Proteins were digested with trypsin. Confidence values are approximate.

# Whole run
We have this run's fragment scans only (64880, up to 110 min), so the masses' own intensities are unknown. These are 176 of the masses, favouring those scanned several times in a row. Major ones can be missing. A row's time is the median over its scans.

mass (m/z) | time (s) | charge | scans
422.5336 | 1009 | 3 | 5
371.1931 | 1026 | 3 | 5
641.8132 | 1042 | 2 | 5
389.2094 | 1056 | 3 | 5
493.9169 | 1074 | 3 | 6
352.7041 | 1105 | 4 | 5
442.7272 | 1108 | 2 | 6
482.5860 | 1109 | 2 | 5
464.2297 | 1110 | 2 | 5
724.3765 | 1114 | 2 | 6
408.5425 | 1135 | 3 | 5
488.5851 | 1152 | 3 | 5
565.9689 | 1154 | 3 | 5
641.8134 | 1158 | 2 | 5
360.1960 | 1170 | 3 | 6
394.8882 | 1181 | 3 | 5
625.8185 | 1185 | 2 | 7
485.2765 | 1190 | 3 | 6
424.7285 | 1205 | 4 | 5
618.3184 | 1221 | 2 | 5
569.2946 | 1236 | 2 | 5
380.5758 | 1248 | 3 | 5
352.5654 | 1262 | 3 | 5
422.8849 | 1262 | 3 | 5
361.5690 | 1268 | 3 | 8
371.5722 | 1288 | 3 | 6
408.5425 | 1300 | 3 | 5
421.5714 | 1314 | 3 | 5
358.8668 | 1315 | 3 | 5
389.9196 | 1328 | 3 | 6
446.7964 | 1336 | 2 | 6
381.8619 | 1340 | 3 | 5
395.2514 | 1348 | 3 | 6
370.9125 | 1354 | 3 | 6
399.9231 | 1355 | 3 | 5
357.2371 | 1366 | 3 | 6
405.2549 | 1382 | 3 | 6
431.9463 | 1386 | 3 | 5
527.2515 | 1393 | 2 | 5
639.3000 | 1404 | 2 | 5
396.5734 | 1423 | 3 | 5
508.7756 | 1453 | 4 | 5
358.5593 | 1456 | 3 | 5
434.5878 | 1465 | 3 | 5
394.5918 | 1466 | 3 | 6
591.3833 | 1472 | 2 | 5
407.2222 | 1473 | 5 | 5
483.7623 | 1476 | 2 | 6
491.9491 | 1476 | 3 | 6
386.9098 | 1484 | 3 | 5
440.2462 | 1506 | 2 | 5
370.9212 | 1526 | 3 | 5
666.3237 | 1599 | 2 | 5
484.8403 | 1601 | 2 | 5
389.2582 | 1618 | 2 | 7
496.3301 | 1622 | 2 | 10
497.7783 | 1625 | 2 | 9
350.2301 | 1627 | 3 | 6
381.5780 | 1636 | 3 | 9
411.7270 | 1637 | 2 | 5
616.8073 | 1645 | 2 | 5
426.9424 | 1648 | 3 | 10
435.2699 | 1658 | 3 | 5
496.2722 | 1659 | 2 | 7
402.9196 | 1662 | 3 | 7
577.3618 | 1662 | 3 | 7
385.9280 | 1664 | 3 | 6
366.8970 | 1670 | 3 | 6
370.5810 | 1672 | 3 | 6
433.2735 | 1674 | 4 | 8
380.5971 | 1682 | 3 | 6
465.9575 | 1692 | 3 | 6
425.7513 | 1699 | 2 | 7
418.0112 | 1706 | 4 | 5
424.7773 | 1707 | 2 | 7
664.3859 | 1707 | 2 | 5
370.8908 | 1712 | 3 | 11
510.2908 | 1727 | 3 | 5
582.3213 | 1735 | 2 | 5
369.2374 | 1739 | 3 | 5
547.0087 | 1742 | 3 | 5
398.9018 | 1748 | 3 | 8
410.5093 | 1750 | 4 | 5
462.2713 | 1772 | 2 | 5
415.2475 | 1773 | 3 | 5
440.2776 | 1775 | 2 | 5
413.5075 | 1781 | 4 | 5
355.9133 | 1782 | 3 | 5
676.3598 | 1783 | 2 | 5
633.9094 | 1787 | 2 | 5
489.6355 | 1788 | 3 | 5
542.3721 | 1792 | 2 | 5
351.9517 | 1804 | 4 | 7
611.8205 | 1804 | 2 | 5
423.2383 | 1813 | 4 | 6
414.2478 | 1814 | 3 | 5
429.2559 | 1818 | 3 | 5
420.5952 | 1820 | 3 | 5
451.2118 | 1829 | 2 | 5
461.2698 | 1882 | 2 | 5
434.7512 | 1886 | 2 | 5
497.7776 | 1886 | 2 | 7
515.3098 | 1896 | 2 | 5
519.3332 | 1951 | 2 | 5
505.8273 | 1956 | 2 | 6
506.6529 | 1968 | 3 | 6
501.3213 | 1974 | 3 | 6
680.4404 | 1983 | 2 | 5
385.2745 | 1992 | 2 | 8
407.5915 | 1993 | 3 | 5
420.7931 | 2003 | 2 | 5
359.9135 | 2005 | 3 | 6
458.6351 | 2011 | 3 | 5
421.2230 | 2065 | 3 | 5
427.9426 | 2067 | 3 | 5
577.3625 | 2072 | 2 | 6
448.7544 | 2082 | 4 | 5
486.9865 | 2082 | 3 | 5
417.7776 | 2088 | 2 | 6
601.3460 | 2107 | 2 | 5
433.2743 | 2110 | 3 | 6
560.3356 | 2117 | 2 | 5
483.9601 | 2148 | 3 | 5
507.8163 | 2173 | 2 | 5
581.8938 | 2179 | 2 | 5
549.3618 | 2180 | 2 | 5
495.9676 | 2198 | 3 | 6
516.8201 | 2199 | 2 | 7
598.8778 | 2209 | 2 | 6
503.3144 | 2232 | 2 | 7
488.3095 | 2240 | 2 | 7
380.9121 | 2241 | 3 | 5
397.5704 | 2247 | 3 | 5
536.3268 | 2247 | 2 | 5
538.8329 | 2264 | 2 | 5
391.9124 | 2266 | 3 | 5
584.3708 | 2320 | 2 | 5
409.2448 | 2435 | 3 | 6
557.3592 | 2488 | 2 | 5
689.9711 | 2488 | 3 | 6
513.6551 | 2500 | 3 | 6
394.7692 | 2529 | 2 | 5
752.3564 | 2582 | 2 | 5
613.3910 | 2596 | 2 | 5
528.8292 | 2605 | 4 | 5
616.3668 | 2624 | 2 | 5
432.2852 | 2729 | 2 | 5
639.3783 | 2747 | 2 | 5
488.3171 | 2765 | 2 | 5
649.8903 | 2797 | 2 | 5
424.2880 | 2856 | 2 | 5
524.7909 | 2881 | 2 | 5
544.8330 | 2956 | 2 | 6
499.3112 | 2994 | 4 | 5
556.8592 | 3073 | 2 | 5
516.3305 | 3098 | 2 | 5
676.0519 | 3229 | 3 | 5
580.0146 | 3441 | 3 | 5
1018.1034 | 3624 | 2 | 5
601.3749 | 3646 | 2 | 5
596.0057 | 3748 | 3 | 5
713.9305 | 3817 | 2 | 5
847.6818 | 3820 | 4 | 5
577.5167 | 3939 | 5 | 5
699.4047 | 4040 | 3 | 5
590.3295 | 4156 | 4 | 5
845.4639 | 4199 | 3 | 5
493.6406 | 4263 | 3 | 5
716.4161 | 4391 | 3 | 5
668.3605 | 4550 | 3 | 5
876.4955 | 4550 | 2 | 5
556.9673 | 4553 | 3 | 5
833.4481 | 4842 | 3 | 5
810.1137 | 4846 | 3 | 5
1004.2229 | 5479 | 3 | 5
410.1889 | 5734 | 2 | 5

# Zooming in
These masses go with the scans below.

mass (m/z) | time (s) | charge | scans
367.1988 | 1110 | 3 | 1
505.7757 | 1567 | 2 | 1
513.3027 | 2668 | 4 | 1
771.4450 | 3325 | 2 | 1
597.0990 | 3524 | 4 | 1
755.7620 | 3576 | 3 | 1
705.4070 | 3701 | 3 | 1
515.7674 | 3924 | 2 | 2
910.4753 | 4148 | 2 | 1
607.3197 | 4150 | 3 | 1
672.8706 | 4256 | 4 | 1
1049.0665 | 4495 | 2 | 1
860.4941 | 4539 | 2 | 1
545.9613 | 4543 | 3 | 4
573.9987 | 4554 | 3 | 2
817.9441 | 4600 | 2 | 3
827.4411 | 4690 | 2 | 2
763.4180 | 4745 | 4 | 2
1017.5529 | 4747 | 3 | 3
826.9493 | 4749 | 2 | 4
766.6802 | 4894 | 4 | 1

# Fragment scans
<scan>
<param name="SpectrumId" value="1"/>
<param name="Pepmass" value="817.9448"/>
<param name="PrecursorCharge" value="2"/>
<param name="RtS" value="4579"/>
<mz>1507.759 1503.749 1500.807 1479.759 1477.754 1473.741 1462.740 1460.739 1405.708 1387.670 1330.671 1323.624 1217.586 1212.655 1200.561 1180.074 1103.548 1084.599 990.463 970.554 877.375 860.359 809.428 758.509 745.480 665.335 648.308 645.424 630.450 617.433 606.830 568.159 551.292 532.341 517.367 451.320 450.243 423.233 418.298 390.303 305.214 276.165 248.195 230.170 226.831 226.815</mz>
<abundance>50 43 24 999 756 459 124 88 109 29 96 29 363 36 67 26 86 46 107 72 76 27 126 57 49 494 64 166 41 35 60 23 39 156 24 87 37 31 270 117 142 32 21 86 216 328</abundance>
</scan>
What it could be: {"[TMTpro]-INLLDD[Dehydrated]NQFTR": "possible, 45%", "[TMTpro]-INLLD[Dehydrated]DNQFTR": "possible, 45%"}
Labelled peaks (first sequence): 276.17 -> y2 | 305.21 -> cleaved tag | 390.30 -> a1 | 418.30 -> b1 | 423.23 -> y3 | 532.34 -> b2 | 551.29 -> y4 | 617.43 -> a3 | 645.42 -> b3 | 648.31 -> y5-NH3 | 665.34 -> y5 | 758.51 -> b4 | 809.43 -> prec-NH3 2+ | 860.36 -> y7-NH3 | 877.38 -> y7 | 970.55 -> b6 | 990.46 -> y8 | 1084.60 -> b7 | 1103.55 -> y9 | 1200.56 -> y10-NH3 | 1212.66 -> b8 | 1217.59 -> y10

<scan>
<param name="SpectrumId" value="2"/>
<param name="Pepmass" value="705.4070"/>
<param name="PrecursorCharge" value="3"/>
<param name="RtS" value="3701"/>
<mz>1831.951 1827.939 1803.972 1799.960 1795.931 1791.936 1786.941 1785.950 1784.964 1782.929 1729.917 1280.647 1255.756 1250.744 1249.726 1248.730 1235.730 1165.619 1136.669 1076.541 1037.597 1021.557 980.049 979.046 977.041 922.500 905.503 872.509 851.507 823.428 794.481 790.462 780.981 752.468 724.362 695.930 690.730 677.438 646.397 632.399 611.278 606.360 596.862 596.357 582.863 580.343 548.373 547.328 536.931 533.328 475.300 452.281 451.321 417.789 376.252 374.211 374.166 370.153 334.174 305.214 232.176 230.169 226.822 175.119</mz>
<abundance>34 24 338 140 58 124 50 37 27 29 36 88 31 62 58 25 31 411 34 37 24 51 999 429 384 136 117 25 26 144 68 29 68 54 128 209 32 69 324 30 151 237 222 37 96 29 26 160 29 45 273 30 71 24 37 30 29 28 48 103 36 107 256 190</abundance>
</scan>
What it could be: {"[TMTpro]-PK[TMTpro]DGSVVVLGYTDR": "confident, 99%"}
Labelled peaks: 175.12 -> y1 | 305.21 -> cleaved tag | 334.17 -> int LGY | 374.17 -> y3-NH3 | 417.79 -> b2 2+ | 475.30 -> b3 2+ | 547.33 -> b5 2+ | 596.86 -> b6 2+ | 611.28 -> y5 | 646.40 -> b7 2+ | 695.93 -> b8 2+ | 724.36 -> y6 | 752.47 -> b9 2+ | 780.98 -> b10 2+ | 823.43 -> y7 | 922.50 -> y8 | 1021.56 -> y9 | 1165.62 -> y11 | 1280.65 -> y12

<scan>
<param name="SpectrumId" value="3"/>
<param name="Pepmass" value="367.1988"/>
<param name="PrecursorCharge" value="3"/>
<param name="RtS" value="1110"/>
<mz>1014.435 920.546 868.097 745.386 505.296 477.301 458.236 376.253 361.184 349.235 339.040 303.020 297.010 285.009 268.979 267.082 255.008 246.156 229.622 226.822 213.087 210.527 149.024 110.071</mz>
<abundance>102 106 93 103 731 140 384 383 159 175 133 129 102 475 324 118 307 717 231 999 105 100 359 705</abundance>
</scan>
What it could be: {"[TMTpro]-AEHPDAR": "probable, 90%"}
Labelled peaks: 110.07 -> immonium H | 213.09 -> int PD | 229.62 -> y4 2+ | 246.16 -> y2 | 361.18 -> y3 | 376.25 -> b1 | 458.24 -> y4 | 477.30 -> a2 | 505.30 -> b2

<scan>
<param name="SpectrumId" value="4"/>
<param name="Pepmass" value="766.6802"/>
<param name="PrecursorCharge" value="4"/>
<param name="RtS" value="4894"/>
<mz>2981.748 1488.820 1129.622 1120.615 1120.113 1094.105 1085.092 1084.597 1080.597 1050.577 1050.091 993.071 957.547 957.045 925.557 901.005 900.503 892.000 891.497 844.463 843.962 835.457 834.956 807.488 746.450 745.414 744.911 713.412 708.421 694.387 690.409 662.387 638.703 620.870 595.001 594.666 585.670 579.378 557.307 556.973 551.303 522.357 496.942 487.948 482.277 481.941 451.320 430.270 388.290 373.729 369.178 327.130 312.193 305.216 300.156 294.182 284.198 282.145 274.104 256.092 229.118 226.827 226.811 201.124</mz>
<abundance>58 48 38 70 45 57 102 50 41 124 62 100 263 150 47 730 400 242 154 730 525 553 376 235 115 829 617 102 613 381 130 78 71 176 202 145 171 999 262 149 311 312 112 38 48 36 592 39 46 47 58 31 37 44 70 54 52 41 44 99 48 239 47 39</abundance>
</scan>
What it could be: {"[TMTpro]-RLGDLPGNLM[Oxidation]TPTILADSAVEGAK[TMTpro]": "confident, 99%"}
Labelled peaks: 201.12 -> int DL-CO | 229.12 -> int DL | 256.09 -> int ADS-H2O | 274.10 -> int ADS | 282.15 -> int TPT-H2O | 294.18 -> int PTI-H2O | 300.16 -> int TPT | 305.22 -> cleaved tag | 312.19 -> int PTI | 373.73 -> b4 2+ | 430.27 -> b5 2+ | 451.32 -> y1 | 522.36 -> y2 | 579.38 -> y3 | 620.87 -> b9 2+ | 690.41 -> y4-H2O | 694.39 -> b10 2+ | 708.42 -> y4 | 744.91 -> b11 2+ | 745.41 -> b11 2+ isotope | 746.45 -> b4 | 807.49 -> y5 | 834.96 -> b13-H2O 2+ | 835.46 -> b13-H2O 2+ isotope | 843.96 -> b13 2+ | 844.46 -> b13 2+ isotope | 891.50 -> b14-H2O 2+ | 892.00 -> b14-H2O 2+ isotope | 900.50 -> b14 2+ | 901.01 -> b14 2+ isotope | 957.05 -> b15 2+ | 957.55 -> b15 2+ isotope | 1084.60 -> b18-H2O 2+ | 1085.09 -> b18-H2O 2+ isotope | 1120.11 -> b19-H2O 2+ | 1120.62 -> b19-H2O 2+ isotope | 1488.82 -> b11

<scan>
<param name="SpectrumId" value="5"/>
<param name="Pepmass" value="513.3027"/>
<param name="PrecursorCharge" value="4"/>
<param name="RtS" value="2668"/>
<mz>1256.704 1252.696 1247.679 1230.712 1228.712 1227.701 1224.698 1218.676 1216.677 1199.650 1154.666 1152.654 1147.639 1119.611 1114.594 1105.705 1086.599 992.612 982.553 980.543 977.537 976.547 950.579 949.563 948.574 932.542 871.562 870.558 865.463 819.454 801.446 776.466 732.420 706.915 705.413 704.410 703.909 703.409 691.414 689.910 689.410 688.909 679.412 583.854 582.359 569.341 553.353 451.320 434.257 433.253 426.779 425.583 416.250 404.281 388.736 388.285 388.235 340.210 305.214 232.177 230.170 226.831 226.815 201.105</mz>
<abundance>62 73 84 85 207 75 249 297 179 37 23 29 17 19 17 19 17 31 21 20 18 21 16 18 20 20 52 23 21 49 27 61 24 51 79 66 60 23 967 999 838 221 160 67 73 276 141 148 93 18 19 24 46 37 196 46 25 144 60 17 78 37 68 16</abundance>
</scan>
What it could be: {"[TMTpro]-VEGK[TMTpro]DHPPMK[TMTpro]": "confident, 99%"}
Labelled peaks: 305.21 -> cleaved tag | 340.21 -> y3 2+ | 388.74 -> y4 2+ | 404.28 -> b1 | 425.58 -> b6 3+ | 451.32 -> y1 | 569.34 -> b5 2+ | 582.36 -> y2 | 679.41 -> y3 | 776.47 -> y4

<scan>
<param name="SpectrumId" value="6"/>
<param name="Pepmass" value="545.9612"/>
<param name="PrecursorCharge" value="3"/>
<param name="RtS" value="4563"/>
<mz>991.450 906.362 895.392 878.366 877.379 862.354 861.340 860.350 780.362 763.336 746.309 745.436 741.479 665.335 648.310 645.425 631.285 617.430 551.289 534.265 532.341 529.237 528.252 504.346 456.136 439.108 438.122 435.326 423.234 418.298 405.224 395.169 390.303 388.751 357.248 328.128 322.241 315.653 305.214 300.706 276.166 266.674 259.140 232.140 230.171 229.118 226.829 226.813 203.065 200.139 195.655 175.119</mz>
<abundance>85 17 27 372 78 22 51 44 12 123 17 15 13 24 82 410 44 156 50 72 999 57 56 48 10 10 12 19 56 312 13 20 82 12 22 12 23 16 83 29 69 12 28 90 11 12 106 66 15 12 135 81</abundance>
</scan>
What it could be: unidentified

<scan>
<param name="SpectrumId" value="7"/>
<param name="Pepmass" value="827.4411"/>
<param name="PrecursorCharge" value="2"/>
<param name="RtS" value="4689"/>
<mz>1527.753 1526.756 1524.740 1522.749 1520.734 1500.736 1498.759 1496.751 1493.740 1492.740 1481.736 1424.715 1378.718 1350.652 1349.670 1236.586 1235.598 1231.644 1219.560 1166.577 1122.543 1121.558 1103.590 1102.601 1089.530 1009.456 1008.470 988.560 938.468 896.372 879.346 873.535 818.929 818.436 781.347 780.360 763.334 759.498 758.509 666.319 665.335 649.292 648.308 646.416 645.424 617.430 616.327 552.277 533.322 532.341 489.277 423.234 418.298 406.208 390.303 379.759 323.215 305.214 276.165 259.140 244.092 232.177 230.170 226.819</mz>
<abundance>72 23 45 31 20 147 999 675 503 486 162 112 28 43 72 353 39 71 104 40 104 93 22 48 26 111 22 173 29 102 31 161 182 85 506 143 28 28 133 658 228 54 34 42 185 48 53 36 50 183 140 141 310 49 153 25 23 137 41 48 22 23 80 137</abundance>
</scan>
What it could be: {"[TMTpro]-INLLDDNQ[Deamidated]FTR": "confident, 99%"}
Labelled peaks: 244.09 -> int NQ[Deamidated] | 259.14 -> y2-NH3 | 276.17 -> y2 | 305.21 -> cleaved tag | 390.30 -> a1 | 406.21 -> y3-NH3 | 418.30 -> b1 | 423.23 -> y3 | 532.34 -> b2 | 552.28 -> y4 | 617.43 -> a3 | 645.42 -> b3 | 648.31 -> y5-H2O | 649.29 -> y5-NH3 | 666.32 -> y5 | 758.51 -> b4 | 763.33 -> y6-H2O | 781.35 -> y6 | 818.44 -> prec-H2O 2+ | 818.93 -> prec-NH3 2+ | 873.54 -> b5 | 879.35 -> y7-NH3 | 896.37 -> y7 | 988.56 -> b6 | 1009.46 -> y8 | 1102.60 -> b7 | 1122.54 -> y9 | 1219.56 -> y10-NH3 | 1231.64 -> b8 | 1236.59 -> y10 | 1378.72 -> b9

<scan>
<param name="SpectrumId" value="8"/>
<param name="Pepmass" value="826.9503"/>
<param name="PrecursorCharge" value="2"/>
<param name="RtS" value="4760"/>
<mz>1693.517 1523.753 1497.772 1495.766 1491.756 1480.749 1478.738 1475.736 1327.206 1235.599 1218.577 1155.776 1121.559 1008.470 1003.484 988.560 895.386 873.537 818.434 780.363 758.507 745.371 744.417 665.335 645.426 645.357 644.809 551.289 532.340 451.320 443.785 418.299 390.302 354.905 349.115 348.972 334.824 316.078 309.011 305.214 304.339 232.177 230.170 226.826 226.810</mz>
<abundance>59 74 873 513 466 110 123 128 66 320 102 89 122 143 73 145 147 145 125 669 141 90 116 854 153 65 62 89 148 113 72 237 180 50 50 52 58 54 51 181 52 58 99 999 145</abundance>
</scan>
Against scan 7, the neutral mass is about 0.98 Da lighter. Shared peaks include that scan's b1, b2, b3, b4, b5 and b6. Moved by the same mass: that scan's y4 to 551.29, y5 to 665.34, y6 to 780.36, y7 to 895.39, y8 to 1008.47.
What it could be: {"[TMTpro]-INLLDDNQFTR": "confident, 99%"}
Labelled peaks: 305.21 -> cleaved tag | 390.30 -> a1 | 418.30 -> b1 | 532.34 -> b2 | 551.29 -> y4 | 645.43 -> b3 | 665.34 -> y5 | 758.51 -> b4 | 780.36 -> y6 | 818.43 -> prec-NH3 2+ | 873.54 -> b5 | 895.39 -> y7 | 988.56 -> b6 | 1008.47 -> y8 | 1121.56 -> y9 | 1218.58 -> y10-NH3 | 1235.60 -> y10

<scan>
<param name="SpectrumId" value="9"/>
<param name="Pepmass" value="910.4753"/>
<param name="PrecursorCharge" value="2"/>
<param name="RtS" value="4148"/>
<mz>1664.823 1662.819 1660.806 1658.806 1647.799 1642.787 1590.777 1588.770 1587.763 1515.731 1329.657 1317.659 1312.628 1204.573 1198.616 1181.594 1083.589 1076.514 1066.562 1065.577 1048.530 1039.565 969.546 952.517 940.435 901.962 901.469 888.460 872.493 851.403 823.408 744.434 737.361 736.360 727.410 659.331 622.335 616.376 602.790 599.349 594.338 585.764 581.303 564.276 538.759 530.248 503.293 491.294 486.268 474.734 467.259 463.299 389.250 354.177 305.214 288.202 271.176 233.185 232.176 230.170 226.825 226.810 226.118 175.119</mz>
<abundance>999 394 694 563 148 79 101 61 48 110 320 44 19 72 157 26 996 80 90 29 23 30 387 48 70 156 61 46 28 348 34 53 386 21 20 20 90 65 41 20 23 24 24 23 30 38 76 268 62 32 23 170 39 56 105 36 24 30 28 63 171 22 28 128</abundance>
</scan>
What it could be: {"[TMTpro]-WMDNPQQLNTLR": "confident, 99%"}
Labelled peaks: 175.12 -> y1 | 226.12 -> int PQ | 271.18 -> y2-NH3 | 288.20 -> y2 | 305.21 -> cleaved tag | 354.18 -> int PQQ | 389.25 -> y3 | 463.30 -> a1 | 467.26 -> int PQQL | 486.27 -> y4-NH3 | 491.29 -> b1 | 503.29 -> y4 | 581.30 -> int PQQLN | 594.34 -> a2 | 599.35 -> y5-NH3 | 616.38 -> y5 | 622.34 -> b2 | 727.41 -> y6-NH3 | 737.36 -> b3 | 744.43 -> y6 | 823.41 -> a4 | 851.40 -> b4 | 872.49 -> y7 | 901.47 -> prec-H2O 2+ | 901.96 -> prec-NH3 2+ | 952.52 -> y8-NH3 | 969.55 -> y8 | 1065.58 -> y9-H2O | 1066.56 -> y9-NH3 | 1076.51 -> b6 | 1083.59 -> y9 | 1181.59 -> y10-NH3 | 1198.62 -> y10 | 1204.57 -> b7 | 1312.63 -> y11-NH3 | 1317.66 -> b8 | 1329.66 -> y11 | 1515.73 -> b10-NH3

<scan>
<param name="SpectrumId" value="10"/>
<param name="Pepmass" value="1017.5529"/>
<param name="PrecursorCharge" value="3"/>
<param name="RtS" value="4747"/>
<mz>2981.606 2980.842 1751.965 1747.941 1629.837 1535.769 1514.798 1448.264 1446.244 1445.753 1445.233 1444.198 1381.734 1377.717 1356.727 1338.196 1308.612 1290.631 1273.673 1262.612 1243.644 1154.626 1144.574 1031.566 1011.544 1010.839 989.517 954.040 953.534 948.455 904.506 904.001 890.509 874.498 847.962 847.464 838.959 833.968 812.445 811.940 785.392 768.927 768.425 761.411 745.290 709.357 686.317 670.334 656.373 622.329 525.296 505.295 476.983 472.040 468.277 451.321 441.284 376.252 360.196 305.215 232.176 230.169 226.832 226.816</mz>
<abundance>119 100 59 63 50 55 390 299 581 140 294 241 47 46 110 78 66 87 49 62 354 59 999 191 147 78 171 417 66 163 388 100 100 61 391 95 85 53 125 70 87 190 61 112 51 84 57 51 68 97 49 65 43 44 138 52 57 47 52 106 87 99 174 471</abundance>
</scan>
What it could be: {"[TMTpro]-AEQQLDK[TMTpro]DSAIVPVYYYVNAR": "confident, 99%"}
Labelled peaks: 305.22 -> cleaved tag | 360.20 -> y3 | 376.25 -> b1 | 505.30 -> b2 | 622.33 -> y5 | 686.32 -> int PVYYY | 761.41 -> b4 | 768.93 -> b8 2+ | 785.39 -> y6 | 812.45 -> b9 2+ | 838.96 -> b10-H2O 2+ | 847.96 -> b10 2+ | 874.50 -> b5 | 904.51 -> b11 2+ | 948.46 -> y7 | 954.04 -> b12 2+ | 989.52 -> b6 | 1011.54 -> prec-H2O 3+ | 1031.57 -> y15 2+ | 1144.57 -> y9 | 1243.64 -> y10 | 1273.67 -> y19 2+ | 1338.20 -> y20 2+ | 1356.73 -> y11 | 1514.80 -> y13 | 1629.84 -> y14

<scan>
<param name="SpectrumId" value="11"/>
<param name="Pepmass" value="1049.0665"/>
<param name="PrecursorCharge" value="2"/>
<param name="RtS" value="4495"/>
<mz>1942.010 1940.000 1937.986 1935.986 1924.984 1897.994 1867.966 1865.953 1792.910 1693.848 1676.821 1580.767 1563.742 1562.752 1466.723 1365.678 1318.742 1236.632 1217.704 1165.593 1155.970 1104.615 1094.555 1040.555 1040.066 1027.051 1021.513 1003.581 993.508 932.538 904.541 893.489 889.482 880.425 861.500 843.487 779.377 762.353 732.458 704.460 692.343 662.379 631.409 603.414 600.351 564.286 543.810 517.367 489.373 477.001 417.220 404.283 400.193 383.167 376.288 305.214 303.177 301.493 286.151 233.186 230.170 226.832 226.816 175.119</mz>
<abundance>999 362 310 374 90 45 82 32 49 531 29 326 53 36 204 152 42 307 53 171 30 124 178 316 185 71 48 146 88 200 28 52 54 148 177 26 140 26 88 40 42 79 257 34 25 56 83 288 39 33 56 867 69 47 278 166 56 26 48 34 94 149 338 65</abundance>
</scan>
What it could be: {"[TMTpro]-VLNTEAATLTSQFNQR": "confident, 99%"}
Labelled peaks: 175.12 -> y1 | 286.15 -> y2-NH3 | 303.18 -> y2 | 305.21 -> cleaved tag | 376.29 -> a1 | 400.19 -> y3-NH3 | 404.28 -> b1 | 417.22 -> y3 | 489.37 -> a2 | 517.37 -> b2 | 564.29 -> y4 | 603.41 -> a3 | 631.41 -> b3 | 692.34 -> y5 | 704.46 -> a4 | 732.46 -> b4 | 762.35 -> y6-NH3 | 779.38 -> y6 | 843.49 -> b5-H2O | 861.50 -> b5 | 880.43 -> y7 | 904.54 -> a6 | 932.54 -> b6 | 993.51 -> y8 | 1003.58 -> b7 | 1040.07 -> prec-H2O 2+ | 1040.56 -> prec-NH3 2+ | 1094.56 -> y9 | 1104.62 -> b8 | 1165.59 -> y10 | 1217.70 -> b9 | 1236.63 -> y11 | 1318.74 -> b10 | 1365.68 -> y12 | 1466.72 -> y13 | 1562.75 -> y14-H2O | 1563.74 -> y14-NH3 | 1580.77 -> y14 | 1676.82 -> y15-NH3 | 1693.85 -> y15

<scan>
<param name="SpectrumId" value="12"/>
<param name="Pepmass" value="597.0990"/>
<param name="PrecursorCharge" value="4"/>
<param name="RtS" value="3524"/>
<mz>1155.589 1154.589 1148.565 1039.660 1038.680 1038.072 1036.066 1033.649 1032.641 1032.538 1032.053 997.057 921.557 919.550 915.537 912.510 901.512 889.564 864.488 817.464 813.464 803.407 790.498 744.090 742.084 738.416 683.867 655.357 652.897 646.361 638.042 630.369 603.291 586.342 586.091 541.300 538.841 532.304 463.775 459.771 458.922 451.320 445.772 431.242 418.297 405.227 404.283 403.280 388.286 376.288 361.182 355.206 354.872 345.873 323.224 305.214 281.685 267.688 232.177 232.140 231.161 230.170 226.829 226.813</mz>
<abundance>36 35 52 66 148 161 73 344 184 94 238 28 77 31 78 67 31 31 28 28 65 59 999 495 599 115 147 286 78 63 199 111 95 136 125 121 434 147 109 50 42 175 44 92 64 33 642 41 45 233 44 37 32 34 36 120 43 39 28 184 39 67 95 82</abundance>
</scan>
What it could be: {"[TMTpro]-RTPTGTYIDGIK[TMTpro]LEGR": "confident, 99%"}
Labelled peaks: 231.16 -> b1 2+ | 232.14 -> y2 | 281.69 -> b2 2+ | 305.21 -> cleaved tag | 361.18 -> y3 | 459.77 -> b6 2+ | 538.84 -> y7 2+ | 541.30 -> b7 2+ | 638.04 -> b12 3+ | 652.90 -> y9 2+ | 655.36 -> b9 2+ | 683.87 -> b10 2+ | 813.46 -> y12 2+ | 901.51 -> b6-NH3 | 912.51 -> y14 2+

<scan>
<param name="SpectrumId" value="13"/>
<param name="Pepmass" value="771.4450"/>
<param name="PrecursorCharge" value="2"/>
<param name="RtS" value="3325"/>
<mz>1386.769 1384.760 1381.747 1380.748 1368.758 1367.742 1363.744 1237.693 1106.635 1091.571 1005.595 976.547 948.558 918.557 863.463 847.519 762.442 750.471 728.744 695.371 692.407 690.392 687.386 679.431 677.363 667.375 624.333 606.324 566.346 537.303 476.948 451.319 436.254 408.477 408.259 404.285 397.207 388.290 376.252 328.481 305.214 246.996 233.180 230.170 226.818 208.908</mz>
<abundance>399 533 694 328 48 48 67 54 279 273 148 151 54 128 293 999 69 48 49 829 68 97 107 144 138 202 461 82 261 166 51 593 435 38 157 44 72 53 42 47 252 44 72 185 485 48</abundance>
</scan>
What it could be: {"[TMTpro]-MTSAPAIDK[TMTpro]": "confident, 99%"}
Labelled peaks: 305.21 -> cleaved tag | 397.21 -> int PAID | 408.26 -> a1 | 436.25 -> b1 | 451.32 -> y1 | 537.30 -> b2 | 566.35 -> y2 | 606.32 -> b3-H2O | 624.33 -> b3 | 667.38 -> a4 | 677.36 -> b4-H2O | 679.43 -> y3 | 695.37 -> b4 | 750.47 -> y4 | 762.44 -> prec-H2O 2+ | 847.52 -> y5 | 863.46 -> b6 | 918.56 -> y6 | 976.55 -> b7 | 1005.60 -> y7 | 1091.57 -> b8 | 1106.64 -> y8

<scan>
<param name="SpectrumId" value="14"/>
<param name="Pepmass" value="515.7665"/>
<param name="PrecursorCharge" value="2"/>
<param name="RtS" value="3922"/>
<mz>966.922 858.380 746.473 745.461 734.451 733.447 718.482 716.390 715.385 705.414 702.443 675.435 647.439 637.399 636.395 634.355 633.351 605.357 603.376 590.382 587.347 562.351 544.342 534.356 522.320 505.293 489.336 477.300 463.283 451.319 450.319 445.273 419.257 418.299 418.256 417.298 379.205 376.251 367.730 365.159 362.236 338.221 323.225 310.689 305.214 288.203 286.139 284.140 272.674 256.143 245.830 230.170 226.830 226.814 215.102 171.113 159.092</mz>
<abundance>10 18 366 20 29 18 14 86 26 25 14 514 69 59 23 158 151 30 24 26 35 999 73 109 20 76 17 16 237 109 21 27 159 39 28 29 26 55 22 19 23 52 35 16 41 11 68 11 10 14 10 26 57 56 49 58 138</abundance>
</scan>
What it could be: no reliable match

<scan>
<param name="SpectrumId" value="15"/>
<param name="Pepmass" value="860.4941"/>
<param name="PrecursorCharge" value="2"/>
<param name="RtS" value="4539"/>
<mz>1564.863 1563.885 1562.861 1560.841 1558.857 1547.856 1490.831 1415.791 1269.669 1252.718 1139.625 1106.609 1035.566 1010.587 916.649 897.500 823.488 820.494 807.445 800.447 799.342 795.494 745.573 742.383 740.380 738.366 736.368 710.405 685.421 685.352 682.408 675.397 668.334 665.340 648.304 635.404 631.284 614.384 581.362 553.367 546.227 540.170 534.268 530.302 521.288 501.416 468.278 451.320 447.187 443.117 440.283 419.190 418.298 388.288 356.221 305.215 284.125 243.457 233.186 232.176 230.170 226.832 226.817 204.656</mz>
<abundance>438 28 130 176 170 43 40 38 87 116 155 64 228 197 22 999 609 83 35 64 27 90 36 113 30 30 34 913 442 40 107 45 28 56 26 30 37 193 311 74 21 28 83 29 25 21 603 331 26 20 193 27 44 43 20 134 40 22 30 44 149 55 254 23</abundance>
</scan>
What it could be: {"[TMTpro]-YIELPDAYK[TMTpro]": "confident, 99%"}
Labelled peaks: 284.13 -> int PDA | 305.22 -> cleaved tag | 440.28 -> a1 | 447.19 -> int PDAY | 451.32 -> y1 | 468.28 -> b1 | 553.37 -> a2 | 581.36 -> b2 | 614.38 -> y2 | 682.41 -> a3 | 685.42 -> y3 | 710.41 -> b3 | 795.49 -> a4 | 800.45 -> y4 | 823.49 -> b4 | 897.50 -> y5 | 1010.59 -> y6 | 1035.57 -> b6 | 1106.61 -> b7 | 1139.63 -> y7 | 1252.72 -> y8 | 1269.67 -> b8

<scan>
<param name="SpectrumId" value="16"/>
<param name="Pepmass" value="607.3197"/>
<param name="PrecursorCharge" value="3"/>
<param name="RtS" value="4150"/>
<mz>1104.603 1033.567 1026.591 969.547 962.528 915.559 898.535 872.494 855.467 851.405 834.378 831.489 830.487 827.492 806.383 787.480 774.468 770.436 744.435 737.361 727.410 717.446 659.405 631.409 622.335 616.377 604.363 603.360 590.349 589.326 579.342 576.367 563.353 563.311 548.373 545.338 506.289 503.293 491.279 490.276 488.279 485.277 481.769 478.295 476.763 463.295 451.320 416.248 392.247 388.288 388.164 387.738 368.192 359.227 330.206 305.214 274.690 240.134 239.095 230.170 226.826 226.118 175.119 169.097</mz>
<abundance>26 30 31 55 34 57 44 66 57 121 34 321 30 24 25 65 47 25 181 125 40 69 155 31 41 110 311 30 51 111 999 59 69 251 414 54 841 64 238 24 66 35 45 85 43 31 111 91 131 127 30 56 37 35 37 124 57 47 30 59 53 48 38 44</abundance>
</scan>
Same neutral mass as scan 9, at another charge and at about the same time. Recurring here: scan 9's b3, b4, y1, y4, y5, y6, y7 and y8.
What it could be: {"[TMTpro]-WMDNPQQLNTLR": "confident, 99%"}
Labelled peaks: 175.12 -> y1 | 305.21 -> cleaved tag | 463.30 -> a1 | 476.76 -> y8-NH3 2+ | 485.28 -> y8 2+ | 503.29 -> y4 | 616.38 -> y5 | 622.34 -> b2 | 727.41 -> y6-NH3 | 737.36 -> b3 | 744.44 -> y6 | 834.38 -> b4-NH3 | 851.41 -> b4 | 855.47 -> y7-NH3 | 872.49 -> y7 | 969.55 -> y8
Another precursor seems to contribute: [TMTpro]-GEILGGMAAVEQPEK[TMTpro]PAAQPK[TMTpro], charge 5, m/z 607.55; its peaks: 451.32 -> y1 | 491.28 -> b2 | 548.37 -> y2 | 604.36 -> b3 | 717.45 -> b4 | 774.47 -> b5 | 831.49 -> b6 | 915.56 -> y6 | 962.53 -> b7 | 1033.57 -> b8 | 1104.60 -> b9

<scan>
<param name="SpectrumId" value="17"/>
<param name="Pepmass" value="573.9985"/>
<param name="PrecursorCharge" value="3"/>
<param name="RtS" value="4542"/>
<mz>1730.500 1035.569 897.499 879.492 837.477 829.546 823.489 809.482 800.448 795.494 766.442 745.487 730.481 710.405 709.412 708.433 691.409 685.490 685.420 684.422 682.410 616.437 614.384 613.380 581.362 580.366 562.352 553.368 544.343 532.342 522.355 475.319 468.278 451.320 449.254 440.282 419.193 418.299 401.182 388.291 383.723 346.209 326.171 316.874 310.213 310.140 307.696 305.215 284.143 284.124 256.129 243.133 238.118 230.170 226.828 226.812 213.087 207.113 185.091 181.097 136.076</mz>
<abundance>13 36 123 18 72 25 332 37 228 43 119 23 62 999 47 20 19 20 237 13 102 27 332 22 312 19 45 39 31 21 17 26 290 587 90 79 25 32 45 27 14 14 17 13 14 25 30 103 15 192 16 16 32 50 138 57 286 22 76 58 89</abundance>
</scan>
The same neutral mass as scan 15, at another charge and at about the same time. The peaks in common include scan 15's b3, b4, b6, y1, y2, y3, y4 and y5.
What it could be: {"[TMTpro]-YIELPDAYK[TMTpro]": "confident, 99%"}
Labelled peaks: 136.08 -> immonium Y | 185.09 -> int PD-CO | 213.09 -> int PD | 243.13 -> int IE | 284.12 -> int PDA | 305.22 -> cleaved tag | 307.70 -> y2 2+ | 326.17 -> int LPD | 440.28 -> a1 | 449.25 -> y5 2+ | 451.32 -> y1 | 468.28 -> b1 | 553.37 -> a2 | 581.36 -> b2 | 614.38 -> y2 | 682.41 -> a3 | 685.42 -> y3 | 710.41 -> b3 | 795.49 -> a4 | 800.45 -> y4 | 823.49 -> b4 | 879.49 -> y5-H2O | 897.50 -> y5 | 1035.57 -> b6

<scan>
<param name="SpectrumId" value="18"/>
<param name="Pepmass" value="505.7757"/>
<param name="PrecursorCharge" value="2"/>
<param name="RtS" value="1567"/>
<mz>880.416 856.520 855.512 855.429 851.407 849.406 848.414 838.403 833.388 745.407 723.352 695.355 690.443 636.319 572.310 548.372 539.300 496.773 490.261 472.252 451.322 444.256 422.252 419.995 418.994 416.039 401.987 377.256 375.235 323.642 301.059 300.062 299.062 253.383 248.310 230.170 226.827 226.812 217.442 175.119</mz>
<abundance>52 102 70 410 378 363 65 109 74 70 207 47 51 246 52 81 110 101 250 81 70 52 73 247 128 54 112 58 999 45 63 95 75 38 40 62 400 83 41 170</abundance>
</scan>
What it could be: unknown

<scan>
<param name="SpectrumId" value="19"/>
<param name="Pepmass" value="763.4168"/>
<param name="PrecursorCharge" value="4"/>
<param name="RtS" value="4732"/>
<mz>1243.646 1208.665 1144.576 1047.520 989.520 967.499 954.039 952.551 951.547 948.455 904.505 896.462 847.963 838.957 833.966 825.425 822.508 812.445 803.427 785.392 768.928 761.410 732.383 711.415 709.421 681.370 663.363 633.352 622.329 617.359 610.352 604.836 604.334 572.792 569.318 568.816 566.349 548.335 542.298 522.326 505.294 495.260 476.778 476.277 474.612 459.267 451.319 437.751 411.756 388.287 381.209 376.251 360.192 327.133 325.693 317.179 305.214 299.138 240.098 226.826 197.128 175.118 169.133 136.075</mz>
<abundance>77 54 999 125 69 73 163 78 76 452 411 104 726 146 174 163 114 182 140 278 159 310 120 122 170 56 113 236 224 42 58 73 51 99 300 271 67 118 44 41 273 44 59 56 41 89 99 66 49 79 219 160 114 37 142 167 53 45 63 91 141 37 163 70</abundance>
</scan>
The same neutral mass as scan 10, in a different charge state and at about the same time. Shared peaks include that scan's b10 2+, b11 2+, b12 2+, y5, y6, y7, y9 and y10.
What it could be: {"[TMTpro]-AEQQLDK[TMTpro]DSAIVPVYYYVNAR": "confident, 99%"}
Labelled peaks: 136.08 -> immonium Y | 169.13 -> int VP-CO | 175.12 -> y1 | 197.13 -> int VP | 299.14 -> int YY-CO | 305.21 -> cleaved tag | 327.13 -> int YY | 360.19 -> int PVY | 376.25 -> b1 | 459.27 -> y4 | 505.29 -> b2 | 548.34 -> int DK[TMTpro] | 572.79 -> y9 2+ | 622.33 -> y5 | 633.35 -> b3 | 663.36 -> int DK[TMTpro]D | 711.42 -> b7 2+ | 761.41 -> b4 | 768.93 -> b8 2+ | 785.39 -> y6 | 812.45 -> b9 2+ | 838.96 -> b10-H2O 2+ | 847.96 -> b10 2+ | 904.51 -> b11 2+ | 948.46 -> y7 | 954.04 -> b12 2+ | 989.52 -> b6 | 1047.52 -> y8 | 1144.58 -> y9 | 1243.65 -> y10

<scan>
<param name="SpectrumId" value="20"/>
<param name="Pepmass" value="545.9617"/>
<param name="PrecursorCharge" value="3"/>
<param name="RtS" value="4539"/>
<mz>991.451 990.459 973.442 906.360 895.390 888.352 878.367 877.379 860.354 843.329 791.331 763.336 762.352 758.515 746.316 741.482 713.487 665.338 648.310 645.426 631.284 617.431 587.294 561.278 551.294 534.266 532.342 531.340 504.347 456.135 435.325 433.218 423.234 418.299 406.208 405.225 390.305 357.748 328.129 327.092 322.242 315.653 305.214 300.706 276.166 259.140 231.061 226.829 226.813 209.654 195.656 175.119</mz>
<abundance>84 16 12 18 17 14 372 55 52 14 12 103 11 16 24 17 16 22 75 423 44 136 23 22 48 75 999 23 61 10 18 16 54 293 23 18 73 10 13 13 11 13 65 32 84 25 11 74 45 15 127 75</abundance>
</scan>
What it could be: not identified

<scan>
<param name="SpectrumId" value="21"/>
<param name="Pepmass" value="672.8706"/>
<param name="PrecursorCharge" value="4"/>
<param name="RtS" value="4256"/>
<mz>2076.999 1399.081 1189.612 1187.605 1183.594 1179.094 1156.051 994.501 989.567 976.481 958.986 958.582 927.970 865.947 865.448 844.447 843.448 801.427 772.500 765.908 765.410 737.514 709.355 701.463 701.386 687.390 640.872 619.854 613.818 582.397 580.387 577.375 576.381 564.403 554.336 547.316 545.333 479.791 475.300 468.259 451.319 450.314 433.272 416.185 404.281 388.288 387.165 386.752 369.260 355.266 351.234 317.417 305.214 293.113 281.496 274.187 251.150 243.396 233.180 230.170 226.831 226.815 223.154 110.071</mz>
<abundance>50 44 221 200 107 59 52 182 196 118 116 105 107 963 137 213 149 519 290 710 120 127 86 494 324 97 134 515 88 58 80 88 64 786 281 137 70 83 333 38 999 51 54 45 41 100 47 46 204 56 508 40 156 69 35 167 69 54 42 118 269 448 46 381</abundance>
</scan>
What it could be: {"[TMTpro]-K[TMTpro]PDASMYEAEWAHLK[TMTpro]": "confident, 99%"}
Labelled peaks: 110.07 -> immonium H | 223.15 -> int HL-CO | 251.15 -> int HL | 293.11 -> int YE | 305.21 -> cleaved tag | 351.23 -> y3 2+ | 369.26 -> b1 2+ | 386.75 -> y4 2+ | 387.17 -> int AEW | 451.32 -> y1 | 475.30 -> b3 2+ | 479.79 -> y5 2+ | 545.33 -> b5-H2O 2+ | 554.34 -> b5 2+ | 564.40 -> y2 | 619.85 -> b6 2+ | 701.39 -> b7 2+ | 701.46 -> y3 | 737.51 -> b1 | 765.91 -> b8 2+ | 772.50 -> y4 | 801.43 -> b9 2+ | 865.95 -> b10 2+ | 958.58 -> y5 | 958.99 -> b11 2+ | 976.48 -> y14 2+ | 994.50 -> b12 2+

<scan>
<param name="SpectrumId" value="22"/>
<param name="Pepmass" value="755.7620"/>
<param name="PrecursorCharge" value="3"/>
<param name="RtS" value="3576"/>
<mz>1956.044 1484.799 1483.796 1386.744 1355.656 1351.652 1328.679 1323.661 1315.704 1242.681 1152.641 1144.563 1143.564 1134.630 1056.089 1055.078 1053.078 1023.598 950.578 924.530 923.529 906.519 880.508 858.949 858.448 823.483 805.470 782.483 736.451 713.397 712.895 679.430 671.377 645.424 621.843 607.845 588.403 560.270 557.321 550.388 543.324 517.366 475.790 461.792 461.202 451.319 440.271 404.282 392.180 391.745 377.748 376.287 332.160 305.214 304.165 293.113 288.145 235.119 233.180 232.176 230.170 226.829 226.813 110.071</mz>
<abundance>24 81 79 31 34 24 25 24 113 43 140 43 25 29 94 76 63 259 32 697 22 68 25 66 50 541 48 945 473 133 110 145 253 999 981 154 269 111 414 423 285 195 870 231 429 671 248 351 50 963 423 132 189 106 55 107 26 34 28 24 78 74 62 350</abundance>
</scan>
What it could be: {"[TMTpro]-VLAGHPAYEVTSGEVK[TMTpro]": "confident, 99%"}
Labelled peaks: 110.07 -> immonium H | 235.12 -> int HP | 293.11 -> int YE | 305.21 -> cleaved tag | 332.16 -> int PAY | 376.29 -> a1 | 391.75 -> b5 2+ | 392.18 -> int YEV | 404.28 -> b1 | 440.27 -> b6 2+ | 451.32 -> y1 | 461.20 -> int PAYE | 475.79 -> b7 2+ | 517.37 -> b2 | 550.39 -> y2 | 557.32 -> b8 2+ | 560.27 -> int PAYEV | 588.40 -> b3 | 621.84 -> b9 2+ | 645.42 -> b4 | 671.38 -> b10 2+ | 679.43 -> y3 | 712.90 -> b11-H2O 2+ | 713.40 -> b11-H2O 2+ isotope | 736.45 -> y4 | 782.48 -> b5 | 805.47 -> y5-H2O | 823.48 -> y5 | 858.45 -> b14 2+ | 858.95 -> b14 2+ isotope | 906.52 -> y6-H2O | 924.53 -> y6 | 950.58 -> b7 | 1023.60 -> y7 | 1134.63 -> y8-H2O | 1152.64 -> y8 | 1242.68 -> b9 | 1315.70 -> y9 | 1386.74 -> y10 | 1483.80 -> y11 | 1484.80 -> y11 isotope

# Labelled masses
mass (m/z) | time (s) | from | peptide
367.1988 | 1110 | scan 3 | [TMTpro]-AEHPDAR
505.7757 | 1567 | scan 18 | unlabelled
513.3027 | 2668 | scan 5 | [TMTpro]-VEGK[TMTpro]DHPPMK[TMTpro]
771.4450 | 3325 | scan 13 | [TMTpro]-MTSAPAIDK[TMTpro]
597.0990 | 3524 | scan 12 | [TMTpro]-RTPTGTYIDGIK[TMTpro]LEGR
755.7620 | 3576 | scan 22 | [TMTpro]-VLAGHPAYEVTSGEVK[TMTpro]
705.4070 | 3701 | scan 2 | [TMTpro]-PK[TMTpro]DGSVVVLGYTDR
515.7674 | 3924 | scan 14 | unlabelled
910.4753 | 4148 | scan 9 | [TMTpro]-WMDNPQQLNTLR
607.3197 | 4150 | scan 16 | [TMTpro]-WMDNPQQLNTLR
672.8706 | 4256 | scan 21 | [TMTpro]-K[TMTpro]PDASMYEAEWAHLK[TMTpro]
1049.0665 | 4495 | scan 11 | [TMTpro]-VLNTEAATLTSQFNQR
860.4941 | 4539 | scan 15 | [TMTpro]-YIELPDAYK[TMTpro]
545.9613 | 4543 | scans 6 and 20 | unlabelled
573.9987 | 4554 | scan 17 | [TMTpro]-YIELPDAYK[TMTpro]
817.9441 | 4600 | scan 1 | [TMTpro]-INLLDD[Dehydrated]NQFTR (site uncertain)
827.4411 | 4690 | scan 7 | [TMTpro]-INLLDDNQ[Deamidated]FTR
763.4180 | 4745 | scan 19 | [TMTpro]-AEQQLDK[TMTpro]DSAIVPVYYYVNAR
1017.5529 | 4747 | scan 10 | [TMTpro]-AEQQLDK[TMTpro]DSAIVPVYYYVNAR
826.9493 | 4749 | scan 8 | [TMTpro]-INLLDDNQFTR
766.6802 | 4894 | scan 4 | [TMTpro]-RLGDLPGNLM[Oxidation]TPTILADSAVEGAK[TMTpro]